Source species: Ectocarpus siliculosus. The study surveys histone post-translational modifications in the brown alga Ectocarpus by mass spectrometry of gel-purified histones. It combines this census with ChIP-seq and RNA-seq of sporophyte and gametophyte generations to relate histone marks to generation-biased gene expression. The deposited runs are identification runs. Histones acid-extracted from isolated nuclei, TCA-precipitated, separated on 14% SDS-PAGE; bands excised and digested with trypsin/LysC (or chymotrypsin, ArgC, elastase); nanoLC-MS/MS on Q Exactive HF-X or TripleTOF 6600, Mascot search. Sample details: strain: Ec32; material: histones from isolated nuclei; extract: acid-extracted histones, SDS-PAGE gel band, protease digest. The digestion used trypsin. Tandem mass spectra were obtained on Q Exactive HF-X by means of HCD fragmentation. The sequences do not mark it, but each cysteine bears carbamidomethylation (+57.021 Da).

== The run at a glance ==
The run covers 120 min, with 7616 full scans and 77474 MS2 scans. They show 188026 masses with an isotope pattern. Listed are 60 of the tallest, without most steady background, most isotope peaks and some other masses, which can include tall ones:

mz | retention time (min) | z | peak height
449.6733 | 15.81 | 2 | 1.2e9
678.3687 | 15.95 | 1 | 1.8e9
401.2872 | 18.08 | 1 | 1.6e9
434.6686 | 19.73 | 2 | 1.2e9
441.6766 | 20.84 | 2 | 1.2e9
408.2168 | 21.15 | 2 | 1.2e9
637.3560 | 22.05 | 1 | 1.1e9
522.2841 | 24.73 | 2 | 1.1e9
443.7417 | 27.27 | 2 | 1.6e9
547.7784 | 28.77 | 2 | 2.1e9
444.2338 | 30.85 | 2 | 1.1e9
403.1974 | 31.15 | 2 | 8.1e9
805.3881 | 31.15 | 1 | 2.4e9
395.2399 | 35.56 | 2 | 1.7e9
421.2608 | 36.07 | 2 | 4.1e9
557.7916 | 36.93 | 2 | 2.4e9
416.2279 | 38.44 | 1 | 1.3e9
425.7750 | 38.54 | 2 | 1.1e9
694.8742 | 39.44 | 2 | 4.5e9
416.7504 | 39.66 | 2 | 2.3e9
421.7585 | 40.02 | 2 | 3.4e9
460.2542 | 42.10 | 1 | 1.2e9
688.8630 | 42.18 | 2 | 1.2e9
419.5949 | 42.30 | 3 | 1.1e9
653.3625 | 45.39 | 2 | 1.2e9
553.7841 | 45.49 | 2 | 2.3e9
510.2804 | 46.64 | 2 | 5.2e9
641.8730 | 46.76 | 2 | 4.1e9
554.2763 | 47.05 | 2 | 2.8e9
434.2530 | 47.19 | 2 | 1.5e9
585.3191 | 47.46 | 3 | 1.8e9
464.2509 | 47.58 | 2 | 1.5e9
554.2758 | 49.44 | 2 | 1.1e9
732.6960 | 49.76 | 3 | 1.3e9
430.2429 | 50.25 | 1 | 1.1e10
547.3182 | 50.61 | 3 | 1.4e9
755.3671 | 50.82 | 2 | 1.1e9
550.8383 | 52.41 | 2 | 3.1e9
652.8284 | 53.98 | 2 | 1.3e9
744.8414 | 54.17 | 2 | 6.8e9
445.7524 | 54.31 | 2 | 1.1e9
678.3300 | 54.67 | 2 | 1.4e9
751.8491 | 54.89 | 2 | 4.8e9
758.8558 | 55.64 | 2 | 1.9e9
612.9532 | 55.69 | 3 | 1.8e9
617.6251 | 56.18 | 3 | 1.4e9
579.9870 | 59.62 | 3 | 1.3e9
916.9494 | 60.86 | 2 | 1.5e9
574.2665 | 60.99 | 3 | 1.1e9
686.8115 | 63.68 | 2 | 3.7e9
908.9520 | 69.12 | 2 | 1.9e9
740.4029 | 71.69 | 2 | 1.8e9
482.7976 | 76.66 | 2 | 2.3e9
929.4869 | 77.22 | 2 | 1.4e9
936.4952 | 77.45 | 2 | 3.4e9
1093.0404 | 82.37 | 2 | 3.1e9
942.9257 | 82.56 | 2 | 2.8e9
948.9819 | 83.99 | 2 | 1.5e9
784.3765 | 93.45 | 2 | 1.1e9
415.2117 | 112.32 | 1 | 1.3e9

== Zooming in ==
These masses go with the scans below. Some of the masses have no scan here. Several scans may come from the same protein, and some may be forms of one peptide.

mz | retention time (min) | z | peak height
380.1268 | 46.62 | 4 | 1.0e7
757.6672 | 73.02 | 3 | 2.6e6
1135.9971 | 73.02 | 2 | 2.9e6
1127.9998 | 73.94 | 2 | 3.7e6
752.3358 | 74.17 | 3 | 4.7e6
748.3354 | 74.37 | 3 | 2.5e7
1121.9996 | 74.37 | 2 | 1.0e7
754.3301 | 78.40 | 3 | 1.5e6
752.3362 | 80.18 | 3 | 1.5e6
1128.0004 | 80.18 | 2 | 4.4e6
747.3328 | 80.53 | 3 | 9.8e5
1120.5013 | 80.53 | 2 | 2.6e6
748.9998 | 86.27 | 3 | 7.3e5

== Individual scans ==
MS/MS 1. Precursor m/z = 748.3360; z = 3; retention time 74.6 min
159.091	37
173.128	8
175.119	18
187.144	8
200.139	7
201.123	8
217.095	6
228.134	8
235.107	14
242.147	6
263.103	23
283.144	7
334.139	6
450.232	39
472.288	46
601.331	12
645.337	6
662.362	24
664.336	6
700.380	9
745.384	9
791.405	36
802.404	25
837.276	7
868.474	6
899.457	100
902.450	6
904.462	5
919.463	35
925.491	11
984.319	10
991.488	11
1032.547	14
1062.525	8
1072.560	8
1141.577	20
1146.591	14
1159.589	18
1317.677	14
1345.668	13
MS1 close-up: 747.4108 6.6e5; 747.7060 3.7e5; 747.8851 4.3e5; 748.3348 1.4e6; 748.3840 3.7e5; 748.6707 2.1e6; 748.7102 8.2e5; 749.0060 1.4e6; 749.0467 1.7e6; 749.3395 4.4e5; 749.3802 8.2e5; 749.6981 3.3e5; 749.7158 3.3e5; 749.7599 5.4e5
Peak annotations: 175.119 (y1), 472.288 (y4), 662.362 (y5), 791.405 (y6), 919.463 (y7), 1032.547 (y8), 1146.591 (y9), 263.103 (b2), 334.139 (b3), 984.319 (b9), 228.134 (y4-NH3++), 645.337 (y5-NH3), 235.107 (a2), 173.128 (TV-CO internal), 201.123 (TV internal), 159.091 (Imm-W)
Putative peptide: FDASDEDGM(ox)INLQEW(kyn)PTVR
Confidence in the match: 90%
Protein: Alkaline phosphatase (Esi_0016_0048, D7FLI4)

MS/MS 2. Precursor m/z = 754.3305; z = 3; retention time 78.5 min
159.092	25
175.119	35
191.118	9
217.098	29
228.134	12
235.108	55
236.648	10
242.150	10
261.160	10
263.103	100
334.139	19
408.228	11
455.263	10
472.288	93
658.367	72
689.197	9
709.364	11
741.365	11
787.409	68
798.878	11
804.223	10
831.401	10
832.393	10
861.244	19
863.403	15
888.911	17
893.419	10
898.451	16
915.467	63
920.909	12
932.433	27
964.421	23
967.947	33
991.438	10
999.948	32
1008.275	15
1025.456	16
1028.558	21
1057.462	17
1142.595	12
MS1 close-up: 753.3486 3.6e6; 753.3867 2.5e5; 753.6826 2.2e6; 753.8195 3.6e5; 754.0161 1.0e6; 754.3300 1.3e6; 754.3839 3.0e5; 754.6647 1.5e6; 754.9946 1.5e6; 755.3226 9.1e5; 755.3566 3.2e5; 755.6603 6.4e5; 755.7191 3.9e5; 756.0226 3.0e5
Relative to scan 1, the neutral mass is about 17.98 Da heavier. The peaks in common include scan 1's b2, b3, y1 and y4.
Peak annotations: 175.119 (y1), 472.288 (y4), 236.648 (y4++), 658.367 (y5), 787.409 (y6), 915.467 (y7), 1028.558 (y8), 1142.595 (y9), 798.878 (y13++), 863.403 (y14++), 920.909 (y15++), 964.421 (y16++), 999.948 (y17++), 1057.462 (y18++), 263.103 (b2), 334.139 (b3), 455.263 (y4-NH3), 228.134 (y4-NH3++), 831.401 (y14-CH4SO++), 888.911 (y15-CH4SO++), 932.433 (y16-CH4SO++), 967.947 (y17-CH4SO++), 991.438 (y17-NH3++), 1025.456 (y18-CH4SO++), 235.108 (a2), 242.150 (LQ internal), 159.092 (Imm-W)
Putative peptide: FDASDEDGM(ox)INLQEWPTVR with a sodium ion in place of a proton (+21.982 Da); the site is not settled
Confidence in the match: 90%
Protein: Alkaline phosphatase (Esi_0016_0048, D7FLI4)

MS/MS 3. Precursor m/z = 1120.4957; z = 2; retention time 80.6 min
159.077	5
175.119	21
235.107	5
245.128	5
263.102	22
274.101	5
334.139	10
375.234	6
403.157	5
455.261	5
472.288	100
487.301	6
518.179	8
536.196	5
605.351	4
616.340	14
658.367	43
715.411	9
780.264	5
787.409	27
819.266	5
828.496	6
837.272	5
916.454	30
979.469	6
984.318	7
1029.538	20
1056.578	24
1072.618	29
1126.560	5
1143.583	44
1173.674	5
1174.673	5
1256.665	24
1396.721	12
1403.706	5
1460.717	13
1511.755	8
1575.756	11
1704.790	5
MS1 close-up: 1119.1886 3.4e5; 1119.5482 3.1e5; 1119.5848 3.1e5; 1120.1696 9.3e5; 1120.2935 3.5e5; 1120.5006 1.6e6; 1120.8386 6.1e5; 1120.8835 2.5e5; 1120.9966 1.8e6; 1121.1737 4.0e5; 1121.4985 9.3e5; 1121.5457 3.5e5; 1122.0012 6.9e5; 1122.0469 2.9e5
Against scan 1, the neutral mass is about 3.01 Da lighter. Shared peaks include scan 1's b2, b3, b9, y1 and y4. Shifted by that mass: scan 1's y7 to 916.454, y8 to 1029.538, y9 to 1143.583.
Peak annotations: 175.119 (y1), 375.234 (y3), 472.288 (y4), 658.367 (y5), 787.409 (y6), 916.454 (y7), 1029.538 (y8), 1143.583 (y9), 1256.665 (y10), 1403.706 (y11), 1460.717 (y12), 1575.756 (y13), 1704.790 (y14), 263.102 (b2), 334.139 (b3), 536.196 (b5), 780.264 (b7), 984.318 (b9), 455.261 (y4-NH3), 1126.560 (y9-NH3), 1396.721 (y12-CH4SO), 1511.755 (y13-CH4SO), 403.157 (b4-H2O), 235.107 (a2), 159.077 (AS internal), 274.101 (DAS internal)
Putative peptide: FDASDEDGM(ox)INLQ(deam)EWPTVR
Confidence in the match: 99%
Protein: Alkaline phosphatase (Esi_0016_0048, D7FLI4)

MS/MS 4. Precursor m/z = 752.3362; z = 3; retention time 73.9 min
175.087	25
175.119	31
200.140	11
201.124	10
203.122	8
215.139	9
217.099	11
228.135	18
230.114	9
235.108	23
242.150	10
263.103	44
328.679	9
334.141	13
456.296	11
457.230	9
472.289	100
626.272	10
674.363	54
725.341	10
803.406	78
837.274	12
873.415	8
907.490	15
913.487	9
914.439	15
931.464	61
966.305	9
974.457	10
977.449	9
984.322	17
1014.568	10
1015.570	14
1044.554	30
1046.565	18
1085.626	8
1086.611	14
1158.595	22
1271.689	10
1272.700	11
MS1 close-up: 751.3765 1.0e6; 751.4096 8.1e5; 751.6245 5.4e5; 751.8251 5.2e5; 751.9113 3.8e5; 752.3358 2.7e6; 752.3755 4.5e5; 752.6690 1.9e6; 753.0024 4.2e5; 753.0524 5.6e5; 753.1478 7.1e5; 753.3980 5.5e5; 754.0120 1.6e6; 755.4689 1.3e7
Against scan 2, the neutral mass is about 5.98 Da lighter. The peaks in common include scan 2's b2, b3, y1 and y4.
Peak annotations: 175.119 (y1), 472.289 (y4), 674.363 (y5), 803.406 (y6), 931.464 (y7), 1044.554 (y8), 1158.595 (y9), 1271.689 (y10), 263.103 (b2), 334.141 (b3), 984.322 (b9), 228.135 (y4-NH3++), 328.679 (y5-H2O++), 914.439 (y7-NH3), 457.230 (y7-H2O++), 235.108 (a2), 201.124 (TV internal), 242.150 (LQ internal), 1272.700 (y10 13C)
Putative peptide: FDASDEDGM(ox)INLQEW(ox)PTVR
Confidence in the match: 90%
Protein: Alkaline phosphatase (Esi_0016_0048, D7FLI4)

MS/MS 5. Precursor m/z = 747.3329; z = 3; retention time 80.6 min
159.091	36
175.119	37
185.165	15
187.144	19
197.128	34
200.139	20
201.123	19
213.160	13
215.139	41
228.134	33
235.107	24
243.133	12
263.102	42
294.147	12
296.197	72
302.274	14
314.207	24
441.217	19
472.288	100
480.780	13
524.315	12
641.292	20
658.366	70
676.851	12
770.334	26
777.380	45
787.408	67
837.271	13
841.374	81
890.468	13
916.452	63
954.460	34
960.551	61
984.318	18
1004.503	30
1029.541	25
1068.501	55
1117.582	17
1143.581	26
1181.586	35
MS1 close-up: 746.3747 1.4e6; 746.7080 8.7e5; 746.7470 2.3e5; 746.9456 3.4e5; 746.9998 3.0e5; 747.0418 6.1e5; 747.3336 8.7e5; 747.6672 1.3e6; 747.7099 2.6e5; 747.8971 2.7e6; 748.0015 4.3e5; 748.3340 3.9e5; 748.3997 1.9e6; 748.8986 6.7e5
Same neutral mass as scan 3, at another charge and at about the same time. The peaks in common include that scan's b9, y1, y4, y5, y6, y7, y8 and y9.
Peak annotations: 175.119 (y1), 472.288 (y4), 658.366 (y5), 787.408 (y6), 916.452 (y7), 1029.541 (y8), 1143.581 (y9), 263.102 (b2), 984.318 (b9), 228.134 (y4-NH3++), 235.107 (a2), 201.123 (TV internal), 215.139 (LQ(deam)-CO internal), 243.133 (LQ(deam) internal), 159.091 (Imm-W)
Putative peptide: FDASDEDGM(ox)INLQ(deam)EWPTVR
Confidence in the match: 99%
Protein: Alkaline phosphatase (Esi_0016_0048, D7FLI4)

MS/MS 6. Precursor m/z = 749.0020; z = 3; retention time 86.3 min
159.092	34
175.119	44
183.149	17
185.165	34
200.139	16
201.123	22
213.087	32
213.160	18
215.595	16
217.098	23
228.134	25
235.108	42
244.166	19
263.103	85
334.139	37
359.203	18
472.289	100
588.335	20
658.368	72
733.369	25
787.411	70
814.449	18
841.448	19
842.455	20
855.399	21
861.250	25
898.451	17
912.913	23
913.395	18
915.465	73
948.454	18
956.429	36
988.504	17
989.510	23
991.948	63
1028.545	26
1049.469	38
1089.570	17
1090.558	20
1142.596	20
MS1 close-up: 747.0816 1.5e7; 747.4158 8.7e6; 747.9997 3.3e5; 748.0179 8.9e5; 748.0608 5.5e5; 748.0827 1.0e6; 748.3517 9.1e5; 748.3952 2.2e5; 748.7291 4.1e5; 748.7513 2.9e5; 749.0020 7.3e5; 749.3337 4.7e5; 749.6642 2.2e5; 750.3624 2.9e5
Against scan 2, this peptide measures about 15.99 Da lighter. Recurring here: scan 2's b3, y1, y4, y5, y6, y7, y8 and y9. Shifted by that mass, divided by the ion's charge: scan 2's y14++ to 855.399, y15++ to 912.913, y16++ to 956.429, y17++ to 991.948, y18++ to 1049.469.
Peak annotations: 175.119 (y1), 472.289 (y4), 658.368 (y5), 787.411 (y6), 915.465 (y7), 1028.545 (y8), 1142.596 (y9), 855.399 (y14++), 912.913 (y15++), 956.429 (y16++), 991.948 (y17++), 1049.469 (y18++), 263.103 (b2), 334.139 (b3), 228.134 (y4-NH3++), 898.451 (y7-NH3), 235.108 (a2), 201.123 (TV internal), 159.092 (Imm-W)
Putative peptide: FDASDEDGMINLQEWPTVR with a sodium ion in place of a proton (+21.982 Da); the site is not settled
Confidence in the match: 90%
Protein: Alkaline phosphatase (Esi_0016_0048, D7FLI4)

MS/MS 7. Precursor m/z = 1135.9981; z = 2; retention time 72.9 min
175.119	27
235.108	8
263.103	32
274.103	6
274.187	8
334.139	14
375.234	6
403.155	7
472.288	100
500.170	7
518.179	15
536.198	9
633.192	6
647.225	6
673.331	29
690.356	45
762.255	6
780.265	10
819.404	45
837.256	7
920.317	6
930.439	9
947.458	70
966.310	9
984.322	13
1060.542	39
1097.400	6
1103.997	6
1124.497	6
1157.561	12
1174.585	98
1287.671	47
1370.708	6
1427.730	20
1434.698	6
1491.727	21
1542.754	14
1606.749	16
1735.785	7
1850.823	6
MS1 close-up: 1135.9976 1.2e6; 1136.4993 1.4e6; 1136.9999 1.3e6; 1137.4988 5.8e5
Relative to scan 4, the neutral mass is about 15.99 Da heavier. The peaks in common include scan 4's b2, b3, b9, y1 and y4. Moved by the same mass: that scan's y5 to 690.356, y6 to 819.404, y7 to 947.458, y8 to 1060.542, y9 to 1174.585.
Peak annotations: 175.119 (y1), 274.187 (y2), 375.234 (y3), 472.288 (y4), 690.356 (y5), 819.404 (y6), 947.458 (y7), 1060.542 (y8), 1174.585 (y9), 1287.671 (y10), 1434.698 (y11), 1491.727 (y12), 1606.749 (y13), 1735.785 (y14), 1850.823 (y15), 263.103 (b2), 334.139 (b3), 536.198 (b5), 780.265 (b7), 984.322 (b9), 1097.400 (b10), 673.331 (y5-NH3), 930.439 (y7-NH3), 1157.561 (y9-NH3), 1370.708 (y11-CH4SO), 1427.730 (y12-CH4SO), 1542.754 (y13-CH4SO), 647.225 (b6-H2O), 762.255 (b7-H2O), 966.310 (b9-H2O), 235.108 (a2), 1103.997 (precursor-CH4SO++), 274.103 (DAS internal)
Putative peptide: FDASDEDGM(ox)INLQEW(diox)PTVR
Confidence in the match: 90%
Protein: Alkaline phosphatase (Esi_0016_0048, D7FLI4)

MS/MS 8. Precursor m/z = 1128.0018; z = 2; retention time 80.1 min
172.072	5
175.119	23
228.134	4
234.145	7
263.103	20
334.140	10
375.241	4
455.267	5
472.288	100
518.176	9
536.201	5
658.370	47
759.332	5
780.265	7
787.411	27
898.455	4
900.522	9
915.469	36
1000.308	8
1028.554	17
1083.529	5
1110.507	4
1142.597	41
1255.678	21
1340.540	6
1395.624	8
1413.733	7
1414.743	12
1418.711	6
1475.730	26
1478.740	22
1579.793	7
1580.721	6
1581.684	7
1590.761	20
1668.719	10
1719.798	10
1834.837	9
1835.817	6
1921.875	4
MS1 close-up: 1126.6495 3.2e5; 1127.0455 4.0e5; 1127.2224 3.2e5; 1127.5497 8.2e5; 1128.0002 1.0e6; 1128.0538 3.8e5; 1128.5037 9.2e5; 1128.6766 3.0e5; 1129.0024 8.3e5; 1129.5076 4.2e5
Compared with scan 7, this peptide measures about 15.99 Da lighter. Recurring here: that scan's b2, b3, b5, b7, y1 and y4. Shifted by that mass: scan 7's y11 to 1418.711, y12 to 1475.730, y13 to 1590.761, y14 to 1719.798, y15 to 1834.837.
Peak annotations: 175.119 (y1), 472.288 (y4), 658.370 (y5), 787.411 (y6), 915.469 (y7), 1028.554 (y8), 1142.597 (y9), 1255.678 (y10), 1418.711 (y11), 1475.730 (y12), 1590.761 (y13), 1719.798 (y14), 1834.837 (y15), 1921.875 (y16), 263.103 (b2), 334.140 (b3), 536.201 (b5), 780.265 (b7), 1340.540 (b12), 455.267 (y4-NH3), 228.134 (IN internal)
Putative peptide: FDASDEDGM(diox)INLQEWPTVR
Confidence in the match: 90%
Protein: Alkaline phosphatase (Esi_0016_0048, D7FLI4)

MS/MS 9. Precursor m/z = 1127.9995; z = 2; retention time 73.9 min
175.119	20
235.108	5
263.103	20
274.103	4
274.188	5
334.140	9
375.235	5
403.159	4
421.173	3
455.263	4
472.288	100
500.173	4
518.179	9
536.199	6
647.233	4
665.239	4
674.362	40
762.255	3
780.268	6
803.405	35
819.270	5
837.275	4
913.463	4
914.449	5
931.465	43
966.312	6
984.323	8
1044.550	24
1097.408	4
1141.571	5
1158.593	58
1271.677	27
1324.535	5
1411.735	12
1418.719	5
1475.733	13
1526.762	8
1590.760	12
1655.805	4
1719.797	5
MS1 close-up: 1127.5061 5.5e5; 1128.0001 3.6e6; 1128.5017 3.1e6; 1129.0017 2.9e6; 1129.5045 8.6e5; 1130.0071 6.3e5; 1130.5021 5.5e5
Same neutral mass as scan 4, at another charge and at about the same time. The peaks in common include that scan's y1, y4, y5, y6, y7, y8, y9 and y10.
Peak annotations: 175.119 (y1), 274.188 (y2), 375.235 (y3), 472.288 (y4), 674.362 (y5), 803.405 (y6), 931.465 (y7), 1044.550 (y8), 1158.593 (y9), 1271.677 (y10), 1418.719 (y11), 1475.733 (y12), 1590.760 (y13), 1719.797 (y14), 263.103 (b2), 334.140 (b3), 421.173 (b4), 536.199 (b5), 665.239 (b6), 780.268 (b7), 984.323 (b9), 1097.408 (b10), 1324.535 (b12), 455.263 (y4-NH3), 1141.571 (y9-NH3), 1411.735 (y12-CH4SO), 1526.762 (y13-CH4SO), 1655.805 (y14-CH4SO), 403.159 (b4-H2O), 647.233 (b6-H2O), 762.255 (b7-H2O), 966.312 (b9-H2O), 235.108 (a2), 274.103 (DAS internal)
Putative peptide: FDASDEDGM(ox)INLQEW(ox)PTVR
Confidence in the match: 90%
Protein: Alkaline phosphatase (Esi_0016_0048, D7FLI4)

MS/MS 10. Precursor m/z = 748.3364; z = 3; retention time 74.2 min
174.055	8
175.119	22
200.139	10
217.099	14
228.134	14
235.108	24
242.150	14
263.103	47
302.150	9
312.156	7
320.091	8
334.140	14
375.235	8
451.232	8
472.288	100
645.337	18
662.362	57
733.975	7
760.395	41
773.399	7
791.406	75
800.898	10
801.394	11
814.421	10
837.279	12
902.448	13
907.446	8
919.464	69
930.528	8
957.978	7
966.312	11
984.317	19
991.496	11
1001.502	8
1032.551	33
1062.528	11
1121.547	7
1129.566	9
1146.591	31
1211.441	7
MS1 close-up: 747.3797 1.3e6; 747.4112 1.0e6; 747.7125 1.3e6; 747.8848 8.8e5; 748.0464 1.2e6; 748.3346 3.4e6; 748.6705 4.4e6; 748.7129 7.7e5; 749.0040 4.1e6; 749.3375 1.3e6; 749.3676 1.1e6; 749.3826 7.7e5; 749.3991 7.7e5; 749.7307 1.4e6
Same precursor as scan 1 and at about the same time. Shared peaks include that scan's b9, y1, y4, y5, y6, y7, y8 and y9.
Peak annotations: 175.119 (y1), 375.235 (y3), 472.288 (y4), 662.362 (y5), 791.406 (y6), 919.464 (y7), 1032.551 (y8), 1146.591 (y9), 263.103 (b2), 334.140 (b3), 984.317 (b9), 228.134 (y4-NH3++), 645.337 (y5-NH3), 773.399 (y6-H2O), 451.232 (y7-H2O++), 1129.566 (y9-NH3), 966.312 (b9-H2O), 235.108 (a2), 242.150 (LQ internal), 320.091 (DGM(ox) internal)
Putative peptide: FDASDEDGM(ox)INLQEW(kyn)PTVR
Confidence in the match: 90%
Protein: Alkaline phosphatase (Esi_0016_0048, D7FLI4)

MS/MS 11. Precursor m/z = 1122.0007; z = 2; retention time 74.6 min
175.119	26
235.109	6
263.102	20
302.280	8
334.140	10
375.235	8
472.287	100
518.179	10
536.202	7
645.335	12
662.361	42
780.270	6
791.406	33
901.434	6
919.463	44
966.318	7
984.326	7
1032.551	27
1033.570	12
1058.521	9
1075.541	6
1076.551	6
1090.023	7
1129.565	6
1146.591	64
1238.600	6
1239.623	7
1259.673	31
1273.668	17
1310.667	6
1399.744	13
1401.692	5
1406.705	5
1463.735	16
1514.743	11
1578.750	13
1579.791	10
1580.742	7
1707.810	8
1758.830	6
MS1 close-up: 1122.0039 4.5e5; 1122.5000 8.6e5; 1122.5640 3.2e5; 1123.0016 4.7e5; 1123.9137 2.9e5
Same neutral mass as scan 10, at another charge and at about the same time. Recurring here: scan 10's y1, y3, y4, y5, y6, y7, y8 and y9.
Peak annotations: 175.119 (y1), 375.235 (y3), 472.287 (y4), 662.361 (y5), 791.406 (y6), 919.463 (y7), 1032.551 (y8), 1146.591 (y9), 1259.673 (y10), 1406.705 (y11), 1463.735 (y12), 1578.750 (y13), 1707.810 (y14), 263.102 (b2), 334.140 (b3), 536.202 (b5), 780.270 (b7), 984.326 (b9), 645.335 (y5-NH3), 1129.565 (y9-NH3), 1758.830 (y15-CH4SO), 966.318 (b9-H2O), 235.109 (a2)
Putative peptide: FDASDEDGM(ox)INLQEW(kyn)PTVR
Confidence in the match: 90%
Protein: Alkaline phosphatase (Esi_0016_0048, D7FLI4)

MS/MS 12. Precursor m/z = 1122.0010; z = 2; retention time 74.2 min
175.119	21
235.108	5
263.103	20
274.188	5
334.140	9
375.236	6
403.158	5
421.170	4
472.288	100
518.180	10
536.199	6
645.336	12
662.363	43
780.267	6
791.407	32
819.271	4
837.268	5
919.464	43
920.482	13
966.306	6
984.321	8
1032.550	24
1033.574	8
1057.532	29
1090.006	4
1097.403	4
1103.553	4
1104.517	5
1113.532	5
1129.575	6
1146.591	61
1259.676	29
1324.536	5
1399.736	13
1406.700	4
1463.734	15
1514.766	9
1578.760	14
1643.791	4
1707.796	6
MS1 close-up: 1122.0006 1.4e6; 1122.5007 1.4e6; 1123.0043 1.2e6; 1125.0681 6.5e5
Same neutral mass as scan 10, in a different charge state and at about the same time. The peaks in common include scan 10's y1, y3, y4, y5, y6, y7, y8 and y9.
Peak annotations: 175.119 (y1), 274.188 (y2), 375.236 (y3), 472.288 (y4), 662.363 (y5), 791.407 (y6), 919.464 (y7), 1032.550 (y8), 1146.591 (y9), 1259.676 (y10), 1406.700 (y11), 1463.734 (y12), 1578.760 (y13), 1707.796 (y14), 263.103 (b2), 334.140 (b3), 421.170 (b4), 536.199 (b5), 780.267 (b7), 984.321 (b9), 1097.403 (b10), 1324.536 (b12), 645.336 (y5-NH3), 1399.736 (y12-CH4SO), 1514.766 (y13-CH4SO), 403.158 (b4-H2O), 235.108 (a2), 1090.006 (precursor-CH4SO++)
Putative peptide: FDASDEDGM(ox)INLQEW(kyn)PTVR
Confidence in the match: 90%
Protein: Alkaline phosphatase (Esi_0016_0048, D7FLI4)

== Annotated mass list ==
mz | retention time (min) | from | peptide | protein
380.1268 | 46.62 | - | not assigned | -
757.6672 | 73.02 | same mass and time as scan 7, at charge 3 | FDASDEDGM(ox)INLQEW(diox)PTVR | Alkaline phosphatase (D7FLI4)
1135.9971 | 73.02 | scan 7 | FDASDEDGM(ox)INLQEW(diox)PTVR | Alkaline phosphatase (D7FLI4)
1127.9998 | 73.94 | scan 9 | FDASDEDGM(ox)INLQEW(ox)PTVR | Alkaline phosphatase (D7FLI4)
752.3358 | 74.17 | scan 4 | FDASDEDGM(ox)INLQEW(ox)PTVR | Alkaline phosphatase (D7FLI4)
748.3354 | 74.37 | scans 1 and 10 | FDASDEDGM(ox)INLQEW(kyn)PTVR | Alkaline phosphatase (D7FLI4)
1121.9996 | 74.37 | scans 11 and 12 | FDASDEDGM(ox)INLQEW(kyn)PTVR | Alkaline phosphatase (D7FLI4)
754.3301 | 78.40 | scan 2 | FDASDEDGM(ox)INLQEWPTVR with a sodium ion in place of a proton (+21.982 Da) (unlocalised) | Alkaline phosphatase (D7FLI4)
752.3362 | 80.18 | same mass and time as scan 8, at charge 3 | FDASDEDGM(diox)INLQEWPTVR | Alkaline phosphatase (D7FLI4)
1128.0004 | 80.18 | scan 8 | FDASDEDGM(diox)INLQEWPTVR | Alkaline phosphatase (D7FLI4)
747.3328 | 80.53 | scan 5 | FDASDEDGM(ox)INLQ(deam)EWPTVR | Alkaline phosphatase (D7FLI4)
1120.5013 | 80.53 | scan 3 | FDASDEDGM(ox)INLQ(deam)EWPTVR | Alkaline phosphatase (D7FLI4)
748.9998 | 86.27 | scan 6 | FDASDEDGMINLQEWPTVR and a sodium ion in place of a proton (+21.982 Da), position not fixed by the fragments | Alkaline phosphatase (D7FLI4)